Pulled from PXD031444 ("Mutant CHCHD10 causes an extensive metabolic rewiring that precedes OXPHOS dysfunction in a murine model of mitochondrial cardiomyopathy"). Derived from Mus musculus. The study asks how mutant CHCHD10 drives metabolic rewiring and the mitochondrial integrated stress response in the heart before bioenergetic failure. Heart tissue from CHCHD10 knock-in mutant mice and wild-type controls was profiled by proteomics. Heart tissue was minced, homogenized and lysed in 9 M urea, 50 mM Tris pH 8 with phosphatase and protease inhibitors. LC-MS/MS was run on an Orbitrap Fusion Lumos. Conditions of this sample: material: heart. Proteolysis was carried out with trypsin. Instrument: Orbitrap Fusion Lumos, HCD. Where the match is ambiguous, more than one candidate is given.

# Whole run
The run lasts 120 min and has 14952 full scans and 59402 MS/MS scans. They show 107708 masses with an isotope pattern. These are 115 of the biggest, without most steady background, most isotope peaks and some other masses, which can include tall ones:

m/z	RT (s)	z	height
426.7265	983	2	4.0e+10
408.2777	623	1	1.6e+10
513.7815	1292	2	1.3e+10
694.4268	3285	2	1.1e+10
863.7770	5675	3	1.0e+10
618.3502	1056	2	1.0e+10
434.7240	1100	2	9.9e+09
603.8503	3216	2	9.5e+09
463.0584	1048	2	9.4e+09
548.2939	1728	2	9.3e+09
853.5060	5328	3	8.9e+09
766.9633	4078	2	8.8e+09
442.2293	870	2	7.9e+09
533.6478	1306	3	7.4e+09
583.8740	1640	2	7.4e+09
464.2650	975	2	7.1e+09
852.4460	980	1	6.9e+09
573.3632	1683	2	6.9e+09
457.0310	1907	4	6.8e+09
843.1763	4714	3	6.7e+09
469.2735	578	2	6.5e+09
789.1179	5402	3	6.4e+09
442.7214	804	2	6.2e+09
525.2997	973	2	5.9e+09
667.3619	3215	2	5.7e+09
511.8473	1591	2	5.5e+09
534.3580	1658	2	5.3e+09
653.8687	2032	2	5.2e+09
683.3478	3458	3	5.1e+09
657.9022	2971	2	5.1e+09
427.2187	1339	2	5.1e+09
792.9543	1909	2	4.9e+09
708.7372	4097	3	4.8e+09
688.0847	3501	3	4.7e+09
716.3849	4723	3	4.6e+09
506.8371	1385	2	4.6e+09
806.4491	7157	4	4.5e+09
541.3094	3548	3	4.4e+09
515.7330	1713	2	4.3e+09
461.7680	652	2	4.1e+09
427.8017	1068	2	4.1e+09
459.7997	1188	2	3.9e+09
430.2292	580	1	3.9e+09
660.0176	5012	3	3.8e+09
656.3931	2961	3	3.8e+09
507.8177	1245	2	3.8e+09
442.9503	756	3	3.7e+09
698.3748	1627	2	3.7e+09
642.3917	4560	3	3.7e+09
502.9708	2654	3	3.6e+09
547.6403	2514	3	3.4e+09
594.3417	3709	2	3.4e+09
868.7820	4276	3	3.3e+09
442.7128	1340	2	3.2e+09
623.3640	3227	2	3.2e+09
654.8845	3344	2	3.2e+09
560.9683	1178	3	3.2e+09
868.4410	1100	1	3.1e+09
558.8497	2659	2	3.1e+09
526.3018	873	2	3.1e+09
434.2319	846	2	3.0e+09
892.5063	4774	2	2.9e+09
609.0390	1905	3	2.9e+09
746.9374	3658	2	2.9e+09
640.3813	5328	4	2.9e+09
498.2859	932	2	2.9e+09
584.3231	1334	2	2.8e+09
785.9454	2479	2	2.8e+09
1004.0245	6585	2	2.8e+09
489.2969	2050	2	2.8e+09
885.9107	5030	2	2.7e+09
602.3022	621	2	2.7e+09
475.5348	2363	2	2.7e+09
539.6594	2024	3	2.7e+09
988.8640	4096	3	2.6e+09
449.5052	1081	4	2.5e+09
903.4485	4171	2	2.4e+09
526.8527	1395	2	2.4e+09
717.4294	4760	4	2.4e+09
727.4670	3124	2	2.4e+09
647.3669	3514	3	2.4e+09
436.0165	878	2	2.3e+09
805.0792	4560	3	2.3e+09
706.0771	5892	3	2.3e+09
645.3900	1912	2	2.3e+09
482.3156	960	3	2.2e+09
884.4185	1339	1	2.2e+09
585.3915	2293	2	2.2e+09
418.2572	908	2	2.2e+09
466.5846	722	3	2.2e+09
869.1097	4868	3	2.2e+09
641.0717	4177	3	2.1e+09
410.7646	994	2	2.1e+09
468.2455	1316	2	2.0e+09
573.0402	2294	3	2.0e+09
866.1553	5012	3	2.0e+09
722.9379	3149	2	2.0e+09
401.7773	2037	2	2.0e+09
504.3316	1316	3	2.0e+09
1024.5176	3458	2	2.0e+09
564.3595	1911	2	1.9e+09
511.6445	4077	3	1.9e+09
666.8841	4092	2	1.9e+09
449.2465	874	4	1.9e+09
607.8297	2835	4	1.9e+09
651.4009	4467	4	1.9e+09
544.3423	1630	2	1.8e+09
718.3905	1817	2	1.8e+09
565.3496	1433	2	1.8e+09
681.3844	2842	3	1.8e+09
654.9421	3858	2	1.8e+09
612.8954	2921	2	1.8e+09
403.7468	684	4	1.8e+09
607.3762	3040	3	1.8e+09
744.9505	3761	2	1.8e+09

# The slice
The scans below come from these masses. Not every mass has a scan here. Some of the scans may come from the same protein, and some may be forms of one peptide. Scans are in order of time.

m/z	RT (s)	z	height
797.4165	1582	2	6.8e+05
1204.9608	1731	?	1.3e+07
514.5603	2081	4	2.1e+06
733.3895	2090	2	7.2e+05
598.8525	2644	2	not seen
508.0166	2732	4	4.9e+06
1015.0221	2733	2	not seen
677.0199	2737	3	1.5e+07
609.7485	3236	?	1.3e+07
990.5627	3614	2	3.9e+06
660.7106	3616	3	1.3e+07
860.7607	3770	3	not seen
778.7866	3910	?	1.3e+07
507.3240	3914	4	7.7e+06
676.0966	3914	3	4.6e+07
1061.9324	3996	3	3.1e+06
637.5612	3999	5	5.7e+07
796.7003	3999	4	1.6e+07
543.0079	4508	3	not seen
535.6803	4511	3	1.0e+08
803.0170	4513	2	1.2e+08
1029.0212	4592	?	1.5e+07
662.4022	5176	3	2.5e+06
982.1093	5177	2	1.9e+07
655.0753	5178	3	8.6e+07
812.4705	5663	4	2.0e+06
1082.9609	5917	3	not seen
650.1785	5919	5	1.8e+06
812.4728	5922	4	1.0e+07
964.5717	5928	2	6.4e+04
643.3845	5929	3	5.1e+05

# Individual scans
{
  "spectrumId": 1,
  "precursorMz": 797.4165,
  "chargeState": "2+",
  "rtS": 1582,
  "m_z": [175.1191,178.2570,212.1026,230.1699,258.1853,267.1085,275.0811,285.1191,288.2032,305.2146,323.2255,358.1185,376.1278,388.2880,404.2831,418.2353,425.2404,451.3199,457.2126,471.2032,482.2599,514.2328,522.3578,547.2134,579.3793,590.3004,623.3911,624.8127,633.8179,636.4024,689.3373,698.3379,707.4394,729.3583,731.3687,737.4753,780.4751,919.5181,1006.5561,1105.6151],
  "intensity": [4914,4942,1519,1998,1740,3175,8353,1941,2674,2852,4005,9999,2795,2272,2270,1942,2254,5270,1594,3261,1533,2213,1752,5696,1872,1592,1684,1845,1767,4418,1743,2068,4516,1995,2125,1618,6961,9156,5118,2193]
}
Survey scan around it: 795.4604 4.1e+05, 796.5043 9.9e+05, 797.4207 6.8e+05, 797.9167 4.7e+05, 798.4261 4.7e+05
Best match: NC(cam)TIVSPDAGGAK(tmtpro)
How sure: 99%
Fragment annotation: 358.1185: b3-H2O+, 919.5181: y7+, 275.0811: b2+, 451.3199: y1+, 1006.5561: y8+, 707.4394: y5+, 636.4024: y4+, 471.2032: b4-H2O+, 305.2146: whole tag, 376.1278: b3+, 1105.6151: y9+, 579.3793: y3+, 522.3578: y2+

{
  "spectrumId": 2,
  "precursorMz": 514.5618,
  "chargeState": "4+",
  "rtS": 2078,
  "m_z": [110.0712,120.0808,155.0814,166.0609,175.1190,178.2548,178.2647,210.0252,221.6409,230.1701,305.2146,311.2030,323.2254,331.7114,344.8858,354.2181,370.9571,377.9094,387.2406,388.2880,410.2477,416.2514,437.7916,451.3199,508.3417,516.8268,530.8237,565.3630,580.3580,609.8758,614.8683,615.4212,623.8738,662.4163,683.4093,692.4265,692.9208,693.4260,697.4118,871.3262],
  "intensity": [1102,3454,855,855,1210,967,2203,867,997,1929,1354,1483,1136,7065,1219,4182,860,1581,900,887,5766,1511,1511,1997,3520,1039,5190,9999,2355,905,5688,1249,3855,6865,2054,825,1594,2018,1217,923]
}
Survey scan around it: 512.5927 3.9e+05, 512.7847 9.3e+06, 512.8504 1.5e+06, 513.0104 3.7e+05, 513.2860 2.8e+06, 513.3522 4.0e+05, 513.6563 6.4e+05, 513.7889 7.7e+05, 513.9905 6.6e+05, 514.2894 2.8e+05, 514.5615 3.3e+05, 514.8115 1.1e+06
Best match: (tmtpro)-HK(tmtpro)GEVSFPGGK(tmtpro)
How sure: 99%
Fragment annotation: 565.3630: y3+, 331.7114: y4++, 662.4163: y4+, 614.8683: b6-H2O++, 530.8237: b4++, 354.2181: b4+++, 623.8738: b6++, 508.3417: y2+, 120.0808: immonium F, 580.3580: b5++, 451.3199: y1+, 416.2514: b6+++, 437.7916: b2++, 311.2030: b3+++, 305.2146: whole tag, 697.4118: b7++, 110.0712: immonium H, 221.6409: b1++, 387.2406: b5+++, 155.0814: internal-PG

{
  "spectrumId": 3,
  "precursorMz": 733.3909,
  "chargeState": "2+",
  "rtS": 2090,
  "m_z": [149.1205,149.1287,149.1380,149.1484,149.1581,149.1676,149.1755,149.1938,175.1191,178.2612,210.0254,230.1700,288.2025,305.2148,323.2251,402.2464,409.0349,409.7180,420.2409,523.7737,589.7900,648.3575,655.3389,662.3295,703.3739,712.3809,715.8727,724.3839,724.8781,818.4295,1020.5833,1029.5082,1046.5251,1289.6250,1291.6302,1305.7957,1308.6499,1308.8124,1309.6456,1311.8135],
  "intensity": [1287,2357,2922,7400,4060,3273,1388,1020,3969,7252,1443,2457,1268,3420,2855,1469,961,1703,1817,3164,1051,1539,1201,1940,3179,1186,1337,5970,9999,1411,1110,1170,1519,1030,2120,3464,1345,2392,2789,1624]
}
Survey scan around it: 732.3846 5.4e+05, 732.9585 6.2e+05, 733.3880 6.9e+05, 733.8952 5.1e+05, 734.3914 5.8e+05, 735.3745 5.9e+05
Best match: (tmtpro)-DLDRMENIR
How sure: 99%
Fragment annotation: 724.8781: precursor-NH3++, 724.3839: precursor-H2O++, 175.1191: y1+, 305.2148: whole tag, 523.7737: y8++, 662.3295: y5+, 420.2409: b1+, 409.7180: y6++, 648.3575: b3+, 402.2464: y3+, 818.4295: y6+, 288.2025: y2+, 1029.5082: y8-NH3+, 589.7900: b7++

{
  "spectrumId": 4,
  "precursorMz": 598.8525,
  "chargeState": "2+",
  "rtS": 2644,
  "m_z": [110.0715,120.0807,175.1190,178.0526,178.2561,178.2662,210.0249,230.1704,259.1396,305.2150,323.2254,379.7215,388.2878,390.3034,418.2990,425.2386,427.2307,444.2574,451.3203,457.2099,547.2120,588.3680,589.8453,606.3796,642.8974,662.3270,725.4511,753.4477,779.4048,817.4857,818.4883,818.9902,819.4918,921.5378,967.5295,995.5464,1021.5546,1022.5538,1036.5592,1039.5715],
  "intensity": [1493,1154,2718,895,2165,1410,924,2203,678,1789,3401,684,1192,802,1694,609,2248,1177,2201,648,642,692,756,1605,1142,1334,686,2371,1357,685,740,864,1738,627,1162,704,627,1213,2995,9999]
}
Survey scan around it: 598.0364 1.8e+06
Best match: (tmtpro)-LSTFPATR
How sure: 99%
Fragment annotation: 175.1190: y1+, 753.4477: b4+, 427.2307: y4-NH3+, 305.2150: whole tag, 418.2990: b1+, 606.3796: b3+, 779.4048: y7+, 444.2574: y4+, 120.0807: immonium F, 390.3034: a1+, 589.8453: precursor-H2O++, 588.3680: b3-H2O+, 725.4511: a4+, 259.1396: y2-NH3+, 921.5378: b6+

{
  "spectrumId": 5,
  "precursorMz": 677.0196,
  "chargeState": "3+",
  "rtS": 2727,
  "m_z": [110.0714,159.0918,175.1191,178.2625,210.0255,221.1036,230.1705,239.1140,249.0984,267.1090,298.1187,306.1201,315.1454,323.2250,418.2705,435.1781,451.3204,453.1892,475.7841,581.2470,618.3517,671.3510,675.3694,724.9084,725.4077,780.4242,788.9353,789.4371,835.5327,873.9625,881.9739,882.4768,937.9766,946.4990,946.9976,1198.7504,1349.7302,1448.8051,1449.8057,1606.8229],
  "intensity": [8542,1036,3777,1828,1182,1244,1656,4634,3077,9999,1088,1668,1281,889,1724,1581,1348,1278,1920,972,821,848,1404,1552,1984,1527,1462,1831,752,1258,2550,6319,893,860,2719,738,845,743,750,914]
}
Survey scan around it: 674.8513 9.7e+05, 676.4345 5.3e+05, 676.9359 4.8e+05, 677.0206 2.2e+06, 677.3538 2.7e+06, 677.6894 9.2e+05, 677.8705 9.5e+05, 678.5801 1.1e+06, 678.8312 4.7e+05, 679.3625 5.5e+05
Best match: HEWQVNGLDDIK(tmtpro)DR
How sure: 99%
Fragment annotation: 267.1090: b2+, 110.0714: immonium H, 239.1140: a2+, 175.1191: y1+, 249.0984: b2-H2O+, 881.9739: y12++, 725.4077: y10++ isotope, 475.7841: y5++, 789.4371: y11++ isotope, 418.2705: y4++, 435.1781: b3-H2O+, 724.9084: y10++, 780.4242: y11-NH3++, 788.9353: y11++, 675.3694: y9++, 315.1454: internal-WQ, 453.1892: b3+, 159.0918: immonium W, 581.2470: b4+, 937.9766: y13-NH3++, 946.4990: y13++, 671.3510: precursor-NH3+++, 1349.7302: y9+, 618.3517: y8++, 835.5327: y4+, 1449.8057: y10+ isotope, 1448.8051: y10+

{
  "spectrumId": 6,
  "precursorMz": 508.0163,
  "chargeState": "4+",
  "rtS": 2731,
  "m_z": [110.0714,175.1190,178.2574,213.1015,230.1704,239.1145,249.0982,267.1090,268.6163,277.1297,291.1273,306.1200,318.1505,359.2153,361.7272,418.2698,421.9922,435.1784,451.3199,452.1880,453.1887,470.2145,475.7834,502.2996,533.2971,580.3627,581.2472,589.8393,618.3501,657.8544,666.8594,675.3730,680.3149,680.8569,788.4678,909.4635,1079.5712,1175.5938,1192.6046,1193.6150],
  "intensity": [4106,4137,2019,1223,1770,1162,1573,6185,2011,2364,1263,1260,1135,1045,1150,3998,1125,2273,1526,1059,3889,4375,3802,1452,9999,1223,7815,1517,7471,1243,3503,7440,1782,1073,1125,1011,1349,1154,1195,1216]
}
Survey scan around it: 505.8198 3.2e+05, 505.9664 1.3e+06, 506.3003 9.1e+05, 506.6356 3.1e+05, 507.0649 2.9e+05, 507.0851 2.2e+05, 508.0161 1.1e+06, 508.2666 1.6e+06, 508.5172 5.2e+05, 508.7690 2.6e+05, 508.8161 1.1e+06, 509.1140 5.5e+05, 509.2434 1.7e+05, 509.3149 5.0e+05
The same neutral mass as scan 5, at another charge and at about the same time. Recurring here: that scan's b2+, b3+, b4+, y1+, y4++, y5++, y8++ and y9++.
Best match: HEWQVNGLDDIK(tmtpro)DR
How sure: 99%
Fragment annotation: 533.2971: y6++, 581.2472: b4+, 618.3501: y8++, 675.3730: y9++, 267.1090: b2+, 175.1190: y1+, 110.0714: immonium H, 418.2698: y4++, 453.1887: b3+, 475.7834: y5++, 666.8594: y9-NH3++, 435.1784: b3-H2O+, 680.3149: b5+, 249.0982: b2-H2O+, 589.8393: y7++, 291.1273: b4++, 239.1145: a2+, 361.7272: y3++

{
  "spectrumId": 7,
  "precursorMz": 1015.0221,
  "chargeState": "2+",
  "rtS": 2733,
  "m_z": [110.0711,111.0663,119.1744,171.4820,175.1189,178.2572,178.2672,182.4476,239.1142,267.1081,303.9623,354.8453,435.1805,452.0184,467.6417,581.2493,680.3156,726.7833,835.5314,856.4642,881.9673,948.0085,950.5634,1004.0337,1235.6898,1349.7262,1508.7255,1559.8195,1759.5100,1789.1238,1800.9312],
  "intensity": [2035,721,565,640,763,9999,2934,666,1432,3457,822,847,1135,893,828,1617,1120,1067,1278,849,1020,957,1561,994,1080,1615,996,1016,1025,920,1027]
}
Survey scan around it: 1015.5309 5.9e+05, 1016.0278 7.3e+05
The same neutral mass as scan 6, at another charge and at about the same time. Recurring here: scan 6's b2+, b4+, b5+ and y1+.
Best match: HEWQVNGLDDIK(tmtpro)DR
How sure: 99%
Fragment annotation: 267.1081: b2+, 110.0711: immonium H, 581.2493: b4+, 1349.7262: y9+, 950.5634: y5+, 239.1142: a2+, 835.5314: y4+, 435.1805: b3-H2O+, 680.3156: b5+, 1235.6898: y8+, 881.9673: y12++, 1559.8195: y11-NH3+, 175.1189: y1+

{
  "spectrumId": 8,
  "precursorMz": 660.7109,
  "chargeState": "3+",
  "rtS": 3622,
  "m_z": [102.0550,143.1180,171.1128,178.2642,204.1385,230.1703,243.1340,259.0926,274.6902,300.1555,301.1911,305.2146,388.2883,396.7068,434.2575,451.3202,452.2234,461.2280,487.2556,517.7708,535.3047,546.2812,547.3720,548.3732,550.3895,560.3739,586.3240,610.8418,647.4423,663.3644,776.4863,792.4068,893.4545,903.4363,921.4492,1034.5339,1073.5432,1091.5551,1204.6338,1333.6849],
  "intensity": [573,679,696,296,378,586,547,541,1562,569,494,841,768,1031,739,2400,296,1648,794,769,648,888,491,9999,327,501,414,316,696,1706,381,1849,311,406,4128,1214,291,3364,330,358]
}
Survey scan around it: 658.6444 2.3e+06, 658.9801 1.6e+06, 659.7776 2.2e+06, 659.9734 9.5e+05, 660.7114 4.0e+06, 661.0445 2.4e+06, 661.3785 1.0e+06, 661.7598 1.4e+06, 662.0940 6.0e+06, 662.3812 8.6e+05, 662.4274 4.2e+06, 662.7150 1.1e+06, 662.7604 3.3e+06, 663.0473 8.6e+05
Best match: (tmtpro)-ETQEELGLEVPK(tmtpro)
How sure: 99%
Fragment annotation: 548.3732: y2+, 921.4492: b5+, 1091.5551: b7+, 451.3202: y1+, 792.4068: b4+, 663.3644: b3+, 274.6902: y2++, 1034.5339: b6+, 305.2146: whole tag, 434.2575: b1+, 171.1128: internal-LG, 647.4423: y3+, 143.1180: internal-LG-CO, 535.3047: b2+, 102.0550: immonium E, 300.1555: internal-ELG, 243.1340: internal-EL, 259.0926: internal-EE, 903.4363: b5-H2O+, 776.4863: y4+, 1333.6849: b9+, 1204.6338: b8+, 893.4545: a5+, 1073.5432: b7-H2O+

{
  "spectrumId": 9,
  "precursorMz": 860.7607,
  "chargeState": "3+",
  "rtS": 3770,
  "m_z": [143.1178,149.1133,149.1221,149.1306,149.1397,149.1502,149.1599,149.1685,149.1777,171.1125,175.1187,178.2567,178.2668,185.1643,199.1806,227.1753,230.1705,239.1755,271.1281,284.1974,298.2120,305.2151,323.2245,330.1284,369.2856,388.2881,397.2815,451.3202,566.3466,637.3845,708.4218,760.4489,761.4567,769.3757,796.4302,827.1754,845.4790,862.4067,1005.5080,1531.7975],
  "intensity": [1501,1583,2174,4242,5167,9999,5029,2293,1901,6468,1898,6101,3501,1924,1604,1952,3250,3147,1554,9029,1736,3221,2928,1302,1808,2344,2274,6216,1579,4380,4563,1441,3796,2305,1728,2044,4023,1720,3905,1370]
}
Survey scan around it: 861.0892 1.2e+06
Best match: VAILVDDMADTC(cam)GTIC(cam)HAADK(tmtpro)
How sure: 90%
Fragment annotation: 284.1974: b3+, 171.1125: b2+, 451.3202: y1+, 708.4218: y4+, 637.3845: y3+, 845.4790: y5+, 1005.5080: y6+, 305.2151: whole tag, 769.3757: y11++, 397.2815: b4+, 369.2856: a4+, 298.2120: internal-AIL, 862.4067: y13++, 566.3466: y2+, 143.1178: a2+, 330.1284: internal-VDD

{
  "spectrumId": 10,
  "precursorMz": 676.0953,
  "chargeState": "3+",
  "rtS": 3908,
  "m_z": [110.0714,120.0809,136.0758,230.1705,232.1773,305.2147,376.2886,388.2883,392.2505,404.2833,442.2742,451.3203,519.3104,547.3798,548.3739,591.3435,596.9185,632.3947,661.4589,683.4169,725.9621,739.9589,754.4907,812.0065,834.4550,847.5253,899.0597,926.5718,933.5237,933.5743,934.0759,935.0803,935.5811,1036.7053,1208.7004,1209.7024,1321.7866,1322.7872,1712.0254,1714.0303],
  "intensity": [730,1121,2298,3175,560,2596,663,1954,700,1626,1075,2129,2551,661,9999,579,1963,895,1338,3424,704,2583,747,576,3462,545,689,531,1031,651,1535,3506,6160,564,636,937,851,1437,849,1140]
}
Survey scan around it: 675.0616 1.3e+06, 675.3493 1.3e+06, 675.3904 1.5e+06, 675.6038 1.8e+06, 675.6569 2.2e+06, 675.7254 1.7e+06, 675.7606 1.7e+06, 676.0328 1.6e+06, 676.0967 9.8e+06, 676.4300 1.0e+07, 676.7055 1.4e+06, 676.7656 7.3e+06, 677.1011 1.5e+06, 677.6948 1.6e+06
Best match: (tmtpro)-VDISDVK(tmtpro)IPK(tmtpro)
How sure: 99%
Fragment annotation: 548.3739: y2+, 834.4550: b5+, 683.4169: b7++, 305.2147: whole tag, 739.9589: b8++, 519.3104: b2+, 451.3203: y1+, 596.9185: y5++, 404.2833: b1+, 661.4589: y3+, 933.5237: b6+, 632.3947: b3+, 754.4907: y8++, 376.2886: a1+, 547.3798: y4++, 812.0065: y9++

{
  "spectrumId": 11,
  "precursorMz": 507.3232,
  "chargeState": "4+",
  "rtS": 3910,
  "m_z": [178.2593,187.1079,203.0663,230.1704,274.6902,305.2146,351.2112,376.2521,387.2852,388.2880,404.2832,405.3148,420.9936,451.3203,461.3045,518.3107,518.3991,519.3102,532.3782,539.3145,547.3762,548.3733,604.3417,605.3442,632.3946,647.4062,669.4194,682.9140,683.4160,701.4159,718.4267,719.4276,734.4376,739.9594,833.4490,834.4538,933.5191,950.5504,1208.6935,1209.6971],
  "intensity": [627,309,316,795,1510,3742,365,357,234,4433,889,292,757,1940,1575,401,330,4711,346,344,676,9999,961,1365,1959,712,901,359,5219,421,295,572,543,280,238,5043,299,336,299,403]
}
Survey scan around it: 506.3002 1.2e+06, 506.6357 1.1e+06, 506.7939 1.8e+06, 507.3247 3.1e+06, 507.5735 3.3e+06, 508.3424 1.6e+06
The same neutral mass as scan 10, in a different charge state and at about the same time. Shared peaks include that scan's b2+, b3+, b5+, b6+, b7++, b8++, y1+ and y2+.
Best match: (tmtpro)-VDISDVK(tmtpro)IPK(tmtpro)
How sure: 99%
Fragment annotation: 548.3733: y2+, 683.4160: b7++, 834.4538: b5+, 519.3102: b2+, 305.2146: whole tag, 632.3946: b3+, 451.3203: y1+, 274.6902: y2++, 404.2832: b1+, 647.4062: internal-DVK(tmtpro), 719.4276: b4+, 734.4376: internal-SDVK(tmtpro), 701.4159: b4-H2O+, 532.3782: internal-VK(tmtpro), 203.0663: internal-SD, 933.5191: b6+, 739.9594: b8++

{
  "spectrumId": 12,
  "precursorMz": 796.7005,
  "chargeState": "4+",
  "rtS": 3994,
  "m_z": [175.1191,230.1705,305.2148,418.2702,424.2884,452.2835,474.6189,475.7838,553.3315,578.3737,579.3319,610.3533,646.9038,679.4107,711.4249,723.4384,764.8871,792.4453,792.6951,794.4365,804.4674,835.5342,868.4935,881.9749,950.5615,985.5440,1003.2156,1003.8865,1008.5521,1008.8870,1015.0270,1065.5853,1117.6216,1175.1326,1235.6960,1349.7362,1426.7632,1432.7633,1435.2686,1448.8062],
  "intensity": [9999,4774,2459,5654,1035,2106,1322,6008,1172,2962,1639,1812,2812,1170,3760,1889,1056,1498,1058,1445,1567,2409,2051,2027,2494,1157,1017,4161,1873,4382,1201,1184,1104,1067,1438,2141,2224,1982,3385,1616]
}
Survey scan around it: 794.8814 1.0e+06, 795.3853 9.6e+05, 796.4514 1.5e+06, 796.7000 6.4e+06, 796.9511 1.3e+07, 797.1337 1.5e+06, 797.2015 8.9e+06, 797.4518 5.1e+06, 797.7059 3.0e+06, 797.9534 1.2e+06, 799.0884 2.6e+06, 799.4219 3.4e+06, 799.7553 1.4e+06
Against scan 5, this peptide measures about 1154.74 Da heavier. The peaks in common include scan 5's y1+, y4+, y4++, y5++, y9+, y10+ and y12++.
Best match: (tmtpro)-FTGIK(tmtpro)HEWQVNGLDDIK(tmtpro)DR
How sure: 99%
Fragment annotation: 175.1191: y1+, 475.7838: y5++, 418.2702: y4++, 1003.8865: b18+++, 711.4249: b7++, 578.3737: b5++, 646.9038: b6++, 950.5615: y5+, 305.2148: whole tag, 835.5342: y4+, 1349.7362: y9+, 452.2835: b1+, 868.4935: b9++, 881.9749: y12++, 723.4384: b4+, 610.3533: b3+, 579.3319: b9+++, 1448.8062: y10+, 804.4674: b8++, 792.4453: precursor-NH3++++, 1235.6960: y8+, 474.6189: b7+++, 1015.0270: y14++, 1065.5853: y6+, 553.3315: b2+, 1117.6216: b14++, 1175.1326: b15++, 792.6951: precursor-NH3++++ isotope, 424.2884: a1+

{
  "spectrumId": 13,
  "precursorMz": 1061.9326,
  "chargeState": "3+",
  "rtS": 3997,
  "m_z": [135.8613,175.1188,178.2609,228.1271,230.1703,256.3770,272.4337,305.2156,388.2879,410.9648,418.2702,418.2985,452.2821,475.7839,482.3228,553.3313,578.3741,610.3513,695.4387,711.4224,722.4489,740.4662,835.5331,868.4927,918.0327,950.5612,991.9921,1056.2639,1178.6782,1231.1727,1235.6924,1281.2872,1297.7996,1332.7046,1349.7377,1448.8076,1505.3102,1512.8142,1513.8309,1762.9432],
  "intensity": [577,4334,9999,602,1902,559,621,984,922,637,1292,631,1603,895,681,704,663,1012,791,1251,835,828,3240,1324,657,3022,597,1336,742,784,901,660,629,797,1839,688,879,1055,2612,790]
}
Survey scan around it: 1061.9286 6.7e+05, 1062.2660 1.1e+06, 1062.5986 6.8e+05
The same neutral mass as scan 12, at another charge and at about the same time. Recurring here: that scan's y1+, y4+, y4++, y5+, y5++, y8+, y9+ and y10+.
Best match: (tmtpro)-FTGIK(tmtpro)HEWQVNGLDDIK(tmtpro)DR
How sure: 99%
Fragment annotation: 175.1188: y1+, 835.5331: y4+, 950.5612: y5+, 1349.7377: y9+, 452.2821: b1+, 1056.2639: precursor-NH3+++, 868.4927: b9++, 418.2702: y4++, 711.4224: b7++, 610.3513: b3+, 305.2156: whole tag, 1235.6924: y8+, 475.7839: y5++, 722.4489: y3+, 1332.7046: y9-NH3+, 1762.9432: y12+, 1231.1727: y15++, 1178.6782: y7+, 553.3313: b2+, 1448.8076: y10+, 578.3741: b5++, 918.0327: b10++

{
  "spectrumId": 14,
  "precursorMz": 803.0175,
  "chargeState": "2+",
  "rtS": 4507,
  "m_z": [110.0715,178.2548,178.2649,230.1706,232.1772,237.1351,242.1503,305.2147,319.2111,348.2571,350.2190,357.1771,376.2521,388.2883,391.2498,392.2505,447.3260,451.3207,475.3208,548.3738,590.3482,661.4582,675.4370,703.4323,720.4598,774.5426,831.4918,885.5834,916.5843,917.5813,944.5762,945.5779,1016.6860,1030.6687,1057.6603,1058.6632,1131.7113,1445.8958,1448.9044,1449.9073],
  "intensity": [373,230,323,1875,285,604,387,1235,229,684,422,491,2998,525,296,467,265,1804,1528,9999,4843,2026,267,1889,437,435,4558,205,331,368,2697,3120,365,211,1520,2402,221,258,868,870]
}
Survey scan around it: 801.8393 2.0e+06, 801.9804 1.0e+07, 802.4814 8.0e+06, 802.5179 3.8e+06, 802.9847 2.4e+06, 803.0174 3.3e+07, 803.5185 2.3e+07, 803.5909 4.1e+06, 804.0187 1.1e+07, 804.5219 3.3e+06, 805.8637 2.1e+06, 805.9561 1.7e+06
Best match: (tmtpro)-AVDLQILPK(tmtpro)
How sure: 99%
Fragment annotation: 548.3738: y2+, 590.3482: b3+, 831.4918: b5+, 945.5779: b6+ isotope, 376.2521: b1+, 944.5762: b6+, 661.4582: y3+, 703.4323: b4+, 451.3207: y1+, 475.3208: b2+, 1057.6603: b7+, 305.2147: whole tag, 348.2571: a1+, 357.1771: internal-DLQ, 774.5426: y4+, 242.1503: internal-LQ, 917.5813: a6+ isotope, 916.5843: a6+, 675.4370: a4+, 447.3260: a2+

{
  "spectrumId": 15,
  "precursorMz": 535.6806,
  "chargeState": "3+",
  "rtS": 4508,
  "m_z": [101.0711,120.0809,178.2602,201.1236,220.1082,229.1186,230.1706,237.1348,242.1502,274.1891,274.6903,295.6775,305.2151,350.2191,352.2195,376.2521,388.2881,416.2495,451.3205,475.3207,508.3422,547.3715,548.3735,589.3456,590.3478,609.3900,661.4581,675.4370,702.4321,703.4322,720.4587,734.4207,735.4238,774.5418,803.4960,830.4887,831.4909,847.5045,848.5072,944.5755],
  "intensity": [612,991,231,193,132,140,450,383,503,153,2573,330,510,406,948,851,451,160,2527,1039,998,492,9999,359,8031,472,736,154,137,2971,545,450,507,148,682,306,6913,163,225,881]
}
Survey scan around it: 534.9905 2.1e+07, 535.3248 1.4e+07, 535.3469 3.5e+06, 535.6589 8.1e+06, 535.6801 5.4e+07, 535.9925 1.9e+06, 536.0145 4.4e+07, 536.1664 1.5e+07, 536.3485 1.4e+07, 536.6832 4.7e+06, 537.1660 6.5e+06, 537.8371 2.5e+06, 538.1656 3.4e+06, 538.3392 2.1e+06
The same neutral mass as scan 14, in a different charge state and at about the same time. Shared peaks include scan 14's b3+, b4+, b5+, b6+, y1+, y2+, y3+ and y4+.
Best match: (tmtpro)-AVDLQILPK(tmtpro)
How sure: 99%
Fragment annotation: 548.3735: y2+, 590.3478: b3+, 831.4909: b5+, 703.4322: b4+, 274.6903: y2++, 451.3205: y1+, 475.3207: b2+, 508.3422: y6++, 944.5755: b6+, 376.2521: b1+, 661.4581: y3+, 803.4960: a5+, 101.0711: immonium Q, 305.2151: whole tag, 242.1502: internal-LQ, 201.1236: internal-DL-CO, 675.4370: a4+, 774.5418: y4+, 229.1186: internal-DL

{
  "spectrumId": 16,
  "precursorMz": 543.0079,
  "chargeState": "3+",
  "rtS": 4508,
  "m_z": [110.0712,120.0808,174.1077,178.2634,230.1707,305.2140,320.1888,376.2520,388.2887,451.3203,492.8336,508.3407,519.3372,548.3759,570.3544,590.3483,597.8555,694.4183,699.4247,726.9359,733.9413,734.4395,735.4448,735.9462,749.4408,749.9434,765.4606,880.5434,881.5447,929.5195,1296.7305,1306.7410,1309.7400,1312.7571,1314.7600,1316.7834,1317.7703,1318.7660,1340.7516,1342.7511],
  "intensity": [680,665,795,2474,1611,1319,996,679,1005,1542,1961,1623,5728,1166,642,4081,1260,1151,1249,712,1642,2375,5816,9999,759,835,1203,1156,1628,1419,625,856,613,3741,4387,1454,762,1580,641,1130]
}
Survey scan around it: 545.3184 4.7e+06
Best match: (tmtpro)-AVDLQILPK(tmtpro) with a sodium ion in place of a proton (+21.982 Da) (unlocalised)
How sure: 25%
Not ruled out: anything else (75%)
Fragment annotation: 508.3407: y6++, 451.3203: y1+, 305.2140: whole tag, 548.3759: y2+, 376.2520: b1+

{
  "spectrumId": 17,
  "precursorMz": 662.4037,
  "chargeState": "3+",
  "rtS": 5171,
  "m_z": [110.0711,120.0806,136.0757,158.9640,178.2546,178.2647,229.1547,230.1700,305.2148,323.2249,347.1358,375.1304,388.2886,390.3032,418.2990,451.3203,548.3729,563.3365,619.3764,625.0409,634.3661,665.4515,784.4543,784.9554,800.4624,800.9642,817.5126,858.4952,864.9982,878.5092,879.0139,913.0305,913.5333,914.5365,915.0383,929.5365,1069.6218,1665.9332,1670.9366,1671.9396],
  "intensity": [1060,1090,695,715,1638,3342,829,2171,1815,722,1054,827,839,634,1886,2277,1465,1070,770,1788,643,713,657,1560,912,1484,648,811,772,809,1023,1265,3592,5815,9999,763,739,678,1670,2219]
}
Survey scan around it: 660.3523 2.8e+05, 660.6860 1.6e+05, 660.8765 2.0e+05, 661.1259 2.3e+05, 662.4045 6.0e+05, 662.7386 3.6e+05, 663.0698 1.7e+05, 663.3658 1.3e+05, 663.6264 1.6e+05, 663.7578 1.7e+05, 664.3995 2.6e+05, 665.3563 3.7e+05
Best match: (tmtpro)-LGGSVVVSLEGK(tmtpro)PL + a sodium ion in place of a proton (+21.982 Da) (site open)
How sure: 40%
Not ruled out: anything else (60%)
Fragment annotation: 418.2990: b1+, 305.2148: whole tag, 229.1547: y2+, 619.3764: b4+, 1069.6218: y7+, 784.4543: y13++, 817.5126: b6+, 390.3032: a1+

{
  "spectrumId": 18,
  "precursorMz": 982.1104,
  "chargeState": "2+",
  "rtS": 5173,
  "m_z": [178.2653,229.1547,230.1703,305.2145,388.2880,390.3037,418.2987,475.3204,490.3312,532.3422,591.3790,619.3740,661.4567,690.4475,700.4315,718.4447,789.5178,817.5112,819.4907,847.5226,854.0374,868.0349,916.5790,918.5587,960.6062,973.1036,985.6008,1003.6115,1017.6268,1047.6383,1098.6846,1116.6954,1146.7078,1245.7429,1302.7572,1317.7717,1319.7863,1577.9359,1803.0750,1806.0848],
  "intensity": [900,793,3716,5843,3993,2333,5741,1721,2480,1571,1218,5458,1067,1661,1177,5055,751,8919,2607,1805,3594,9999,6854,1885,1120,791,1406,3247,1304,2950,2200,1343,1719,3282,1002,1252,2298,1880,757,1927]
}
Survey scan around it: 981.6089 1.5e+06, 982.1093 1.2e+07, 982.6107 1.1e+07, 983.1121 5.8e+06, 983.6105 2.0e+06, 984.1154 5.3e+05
Best match: (tmtpro)-LGGSVVVSLEGK(tmtpro)PL
How sure: 99%
Fragment annotation: 868.0349: b12++, 817.5112: b6+, 916.5790: b7+, 305.2145: whole tag, 418.2987: b1+, 619.3740: b4+, 718.4447: b5+, 1245.7429: b10+, 1003.6115: b8+, 1047.6383: y7+, 490.3312: internal-GK(tmtpro), 390.3037: a1+, 1098.6846: b9-H2O+, 847.5226: y5+, 475.3204: b2+, 1146.7078: y8+, 690.4475: a5+, 532.3422: b3+, 985.6008: b8-H2O+, 1116.6954: b9+, 591.3790: a4+, 700.4315: b5-H2O+, 960.6062: y6+, 661.4567: y3+, 1302.7572: b11+, 229.1547: y2+, 973.1036: precursor-H2O++, 789.5178: a6+

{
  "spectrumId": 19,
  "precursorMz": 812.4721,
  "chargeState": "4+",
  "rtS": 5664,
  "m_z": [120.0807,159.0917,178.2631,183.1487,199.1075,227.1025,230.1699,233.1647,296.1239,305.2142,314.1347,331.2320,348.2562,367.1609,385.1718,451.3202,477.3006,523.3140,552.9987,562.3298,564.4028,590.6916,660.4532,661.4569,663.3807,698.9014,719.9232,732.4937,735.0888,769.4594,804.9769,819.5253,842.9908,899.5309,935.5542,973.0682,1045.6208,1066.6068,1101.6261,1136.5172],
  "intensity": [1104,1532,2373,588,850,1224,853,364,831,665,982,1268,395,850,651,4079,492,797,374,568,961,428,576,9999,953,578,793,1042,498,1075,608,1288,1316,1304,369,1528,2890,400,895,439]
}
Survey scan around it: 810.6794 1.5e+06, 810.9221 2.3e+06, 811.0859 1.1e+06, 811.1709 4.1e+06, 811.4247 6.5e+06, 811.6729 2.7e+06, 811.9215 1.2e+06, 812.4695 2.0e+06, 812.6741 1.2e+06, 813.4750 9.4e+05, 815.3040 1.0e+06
Best match: ESK(tmtpro)K(tmtpro)EDLVFIFWAPESAPLK(tmtpro)
How sure: 99%
Fragment annotation: 661.4569: y3+, 451.3202: y1+, 1045.6208: y7+, 159.0917: immonium W, 973.0682: b11++, 842.9908: b9++, 899.5309: b10++, 819.5253: y5+, 331.2320: y3++, 227.1025: internal-PE, 120.0807: immonium F, 769.4594: b8++, 732.4937: y4+, 314.1347: internal-PES, 564.4028: y2+, 663.3807: b6++, 1101.6261: b13++, 199.1075: internal-PE-CO, 296.1239: internal-PES-H2O, 523.3140: y7++, 719.9232: b7++, 305.2142: whole tag, 385.1718: internal-APES, 562.3298: b9+++

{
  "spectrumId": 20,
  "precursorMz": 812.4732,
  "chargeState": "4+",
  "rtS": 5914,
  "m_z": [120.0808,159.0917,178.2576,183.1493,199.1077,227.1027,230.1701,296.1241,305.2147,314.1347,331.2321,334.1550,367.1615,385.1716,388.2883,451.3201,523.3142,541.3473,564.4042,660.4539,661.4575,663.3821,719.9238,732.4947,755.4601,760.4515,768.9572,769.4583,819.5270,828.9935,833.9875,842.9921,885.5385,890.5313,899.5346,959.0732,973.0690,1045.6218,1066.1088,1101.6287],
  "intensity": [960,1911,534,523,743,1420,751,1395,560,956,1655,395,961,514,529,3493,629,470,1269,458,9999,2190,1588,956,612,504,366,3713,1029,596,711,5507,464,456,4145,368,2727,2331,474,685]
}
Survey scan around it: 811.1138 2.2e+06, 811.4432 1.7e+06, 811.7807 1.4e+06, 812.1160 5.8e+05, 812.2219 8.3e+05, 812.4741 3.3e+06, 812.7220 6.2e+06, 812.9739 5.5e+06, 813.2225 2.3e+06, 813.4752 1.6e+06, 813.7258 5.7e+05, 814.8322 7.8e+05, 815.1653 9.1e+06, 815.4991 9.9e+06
The same precursor as scan 19, but 4 min later. Recurring here: scan 19's y1+, y2+, y3+, y3++, y4+, y5+, y7+ and y7++.
Best match: ESK(tmtpro)K(tmtpro)EDLVFIFWAPESAPLK(tmtpro)
How sure: 99%
Fragment annotation: 661.4575: y3+, 842.9921: b9++, 899.5346: b10++, 769.4583: b8++, 451.3201: y1+, 973.0690: b11++, 1045.6218: y7+, 663.3821: b6++, 159.0917: immonium W, 331.2321: y3++, 719.9238: b7++, 227.1027: internal-PE, 296.1241: internal-PES-H2O, 564.4042: y2+, 819.5270: y5+, 120.0808: immonium F, 732.4947: y4+, 314.1347: internal-PES, 199.1077: internal-PE-CO, 833.9875: b9-H2O++, 1101.6287: b13++, 523.3142: y7++, 305.2147: whole tag, 385.1716: internal-APES, 760.4515: b8-H2O++, 1066.1088: b12++, 541.3473: b4++, 890.5313: b10-H2O++, 334.1550: internal-FW

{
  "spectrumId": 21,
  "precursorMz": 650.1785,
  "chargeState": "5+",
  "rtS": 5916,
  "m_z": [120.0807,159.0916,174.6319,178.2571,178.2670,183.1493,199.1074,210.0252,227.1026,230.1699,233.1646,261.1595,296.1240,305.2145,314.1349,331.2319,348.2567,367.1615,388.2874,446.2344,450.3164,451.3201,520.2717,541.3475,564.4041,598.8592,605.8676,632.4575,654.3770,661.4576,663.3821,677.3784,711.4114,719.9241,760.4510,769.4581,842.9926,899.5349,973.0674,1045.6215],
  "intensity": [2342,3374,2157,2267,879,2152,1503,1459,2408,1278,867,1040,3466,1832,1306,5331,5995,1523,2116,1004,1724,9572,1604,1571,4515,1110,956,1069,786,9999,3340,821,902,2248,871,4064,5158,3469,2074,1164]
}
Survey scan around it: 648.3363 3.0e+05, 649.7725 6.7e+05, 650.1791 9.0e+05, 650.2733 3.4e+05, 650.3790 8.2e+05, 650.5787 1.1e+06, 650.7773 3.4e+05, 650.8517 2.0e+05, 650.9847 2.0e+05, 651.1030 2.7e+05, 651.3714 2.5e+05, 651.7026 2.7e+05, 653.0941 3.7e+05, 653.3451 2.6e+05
The same neutral mass as scan 19, at another charge, but 4 min later. Shared peaks include that scan's b9++, b10++, b11++, y1+, y2+, y3+, y3++ and y7+.
Best match: ESK(tmtpro)K(tmtpro)EDLVFIFWAPESAPLK(tmtpro)
How sure: 99%
Fragment annotation: 661.4576: y3+, 451.3201: y1+, 331.2319: y3++, 842.9926: b9++, 564.4041: y2+, 769.4581: b8++, 899.5349: b10++, 296.1240: internal-PES-H2O, 159.0916: immonium W, 663.3821: b6++, 227.1026: internal-PE, 120.0807: immonium F, 719.9241: b7++, 973.0674: b11++, 305.2145: whole tag, 541.3475: b4++, 199.1074: internal-PE-CO, 314.1349: internal-PES, 1045.6215: y7+, 261.1595: internal-FI, 605.8676: b5++, 711.4114: b7-NH3++, 760.4510: b8-H2O++, 233.1646: internal-FI-CO, 677.3784: internal-K(tmtpro)ED, 654.3770: b6-H2O++

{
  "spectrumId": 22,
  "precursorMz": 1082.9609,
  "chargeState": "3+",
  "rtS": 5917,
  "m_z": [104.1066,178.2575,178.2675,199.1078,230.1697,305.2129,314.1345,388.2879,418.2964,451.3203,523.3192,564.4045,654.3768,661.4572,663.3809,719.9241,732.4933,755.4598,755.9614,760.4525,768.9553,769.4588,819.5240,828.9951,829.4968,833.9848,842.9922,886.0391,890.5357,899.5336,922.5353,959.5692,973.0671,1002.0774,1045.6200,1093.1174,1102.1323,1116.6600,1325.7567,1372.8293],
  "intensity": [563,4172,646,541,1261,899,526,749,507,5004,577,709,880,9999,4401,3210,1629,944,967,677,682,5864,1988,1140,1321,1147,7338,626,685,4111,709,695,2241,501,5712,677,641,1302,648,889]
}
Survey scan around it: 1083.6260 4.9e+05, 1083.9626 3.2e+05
Same neutral mass as scan 19, in a different charge state, but 4 min later. Recurring here: scan 19's b11++, y1+, y2+, y3+, y4+, y5+, y7+ and y7++.
Best match: ESK(tmtpro)K(tmtpro)EDLVFIFWAPESAPLK(tmtpro)
How sure: 99%
Fragment annotation: 661.4572: y3+, 842.9922: b9++, 769.4588: b8++, 1045.6200: y7+, 451.3203: y1+, 663.3809: b6++, 899.5336: b10++, 719.9241: b7++, 973.0671: b11++, 819.5240: y5+, 732.4933: y4+, 1116.6600: y8+, 833.9848: b9-H2O++, 305.2129: whole tag, 654.3768: b6-H2O++, 564.4045: y2+, 890.5357: b10-H2O++, 760.4525: b8-H2O++, 1093.1174: b13-NH3++, 1325.7567: b6+, 523.3192: y7++, 314.1345: internal-PES

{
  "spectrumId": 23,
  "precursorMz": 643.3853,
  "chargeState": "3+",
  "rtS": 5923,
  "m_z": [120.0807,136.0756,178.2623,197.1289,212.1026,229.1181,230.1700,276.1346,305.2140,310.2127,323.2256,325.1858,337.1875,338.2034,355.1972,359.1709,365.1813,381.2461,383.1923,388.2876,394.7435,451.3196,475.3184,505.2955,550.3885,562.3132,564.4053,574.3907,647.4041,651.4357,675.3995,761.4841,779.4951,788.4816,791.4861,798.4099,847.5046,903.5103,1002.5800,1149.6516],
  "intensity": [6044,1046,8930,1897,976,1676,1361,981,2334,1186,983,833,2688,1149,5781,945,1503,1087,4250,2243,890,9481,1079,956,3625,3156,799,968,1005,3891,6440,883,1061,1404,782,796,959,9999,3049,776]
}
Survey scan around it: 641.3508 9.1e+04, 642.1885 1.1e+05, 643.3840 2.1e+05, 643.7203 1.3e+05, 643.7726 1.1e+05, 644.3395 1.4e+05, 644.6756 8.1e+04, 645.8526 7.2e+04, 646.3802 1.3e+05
Best match: (tmtpro)-AEGILDVFQTVK(tmtpro)
How sure: 99%
Fragment annotation: 903.5103: b6+, 451.3196: y1+, 675.3995: b4+, 120.0807: immonium F, 651.4357: y3+, 550.3885: y2+, 562.3132: b3+, 1002.5800: b7+, 305.2140: whole tag, 229.1181: internal-LD, 788.4816: b5+, 381.2461: y4-H2O++, 779.4951: y4+, 647.4041: a4+, 276.1346: internal-FQ, 505.2955: b2+, 761.4841: y4-H2O+, 1149.6516: b8+

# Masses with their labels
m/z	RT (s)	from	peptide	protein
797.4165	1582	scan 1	NC(cam)TIVSPDAGGAK(tmtpro)	Prps1
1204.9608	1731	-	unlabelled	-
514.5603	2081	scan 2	(tmtpro)-HK(tmtpro)GEVSFPGGK(tmtpro)	Nudt8
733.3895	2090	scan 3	(tmtpro)-DLDRMENIR	Apeh
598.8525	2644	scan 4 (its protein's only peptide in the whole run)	(tmtpro)-LSTFPATR	Uevld (rests on one peptide)
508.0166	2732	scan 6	HEWQVNGLDDIK(tmtpro)DR	Cfl2
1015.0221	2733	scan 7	HEWQVNGLDDIK(tmtpro)DR	Cfl2
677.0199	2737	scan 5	HEWQVNGLDDIK(tmtpro)DR	Cfl2
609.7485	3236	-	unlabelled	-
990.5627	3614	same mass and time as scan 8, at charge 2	(tmtpro)-ETQEELGLEVPK(tmtpro)	Nudt8
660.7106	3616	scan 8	(tmtpro)-ETQEELGLEVPK(tmtpro)	Nudt8
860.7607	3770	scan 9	VAILVDDMADTC(cam)GTIC(cam)HAADK(tmtpro)	Prps1 (or a close relative)
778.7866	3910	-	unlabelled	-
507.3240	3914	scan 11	(tmtpro)-VDISDVK(tmtpro)IPK(tmtpro)	Rpl6
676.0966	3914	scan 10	(tmtpro)-VDISDVK(tmtpro)IPK(tmtpro)	Rpl6
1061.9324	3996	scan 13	(tmtpro)-FTGIK(tmtpro)HEWQVNGLDDIK(tmtpro)DR	Cfl2
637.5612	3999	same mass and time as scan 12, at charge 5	(tmtpro)-FTGIK(tmtpro)HEWQVNGLDDIK(tmtpro)DR	Cfl2
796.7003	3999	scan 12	(tmtpro)-FTGIK(tmtpro)HEWQVNGLDDIK(tmtpro)DR	Cfl2
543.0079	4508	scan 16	(tmtpro)-AVDLQILPK(tmtpro) + a sodium ion in place of a proton (+21.982 Da) (site open) (only a guess)	Rpl6, if the peptide is right
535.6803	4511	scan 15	(tmtpro)-AVDLQILPK(tmtpro)	Rpl6
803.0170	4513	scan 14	(tmtpro)-AVDLQILPK(tmtpro)	Rpl6
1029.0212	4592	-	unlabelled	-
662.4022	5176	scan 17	(tmtpro)-LGGSVVVSLEGK(tmtpro)PL with a sodium ion in place of a proton (+21.982 Da); the site is not settled (only a guess)	Cfl2, if the peptide is right
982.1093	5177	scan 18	(tmtpro)-LGGSVVVSLEGK(tmtpro)PL	Cfl2
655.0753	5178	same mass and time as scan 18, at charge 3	(tmtpro)-LGGSVVVSLEGK(tmtpro)PL	Cfl2
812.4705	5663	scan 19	ESK(tmtpro)K(tmtpro)EDLVFIFWAPESAPLK(tmtpro)	Cfl2
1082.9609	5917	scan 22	ESK(tmtpro)K(tmtpro)EDLVFIFWAPESAPLK(tmtpro)	Cfl2
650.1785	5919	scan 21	ESK(tmtpro)K(tmtpro)EDLVFIFWAPESAPLK(tmtpro)	Cfl2
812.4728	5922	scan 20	ESK(tmtpro)K(tmtpro)EDLVFIFWAPESAPLK(tmtpro)	Cfl2
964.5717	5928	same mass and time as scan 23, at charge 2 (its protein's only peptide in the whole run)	(tmtpro)-AEGILDVFQTVK(tmtpro)	Ptpra (rests on one peptide)
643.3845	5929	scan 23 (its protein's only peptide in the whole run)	(tmtpro)-AEGILDVFQTVK(tmtpro)	Ptpra (rests on one peptide)

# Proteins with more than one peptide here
- Scans 1 and 9: 2 peptides of Ribose-phosphate pyrophosphokinase 1 (Prps1, Q9D7G0). These scans cover residues 164-176 and 215-235 of its 318 residues. 1 of the peptides could also come from a close relative.
- Scans 2 and 8: 2 peptides of Mitochondrial coenzyme A diphosphatase NUDT8 (Nudt8, Q9CR24). These scans cover residues 60-70 and 85-96 of its 210 residues.
- Scans 5, 6, 7, 12, 13, 18, 19, 20, 21 and 22: 4 peptides of Cofilin-2 (Cfl2, P45591). These scans cover residues 93-112, 128-146 and 153-166 of its 166 residues. Scan 17 may belong here too.
- Scans 10, 11, 14 and 15: 2 peptides of Large ribosomal subunit protein eL6 (Rpl6, P47911). These scans cover residues 209-218 and 260-268 of its 296 residues. Scan 16 may belong here too.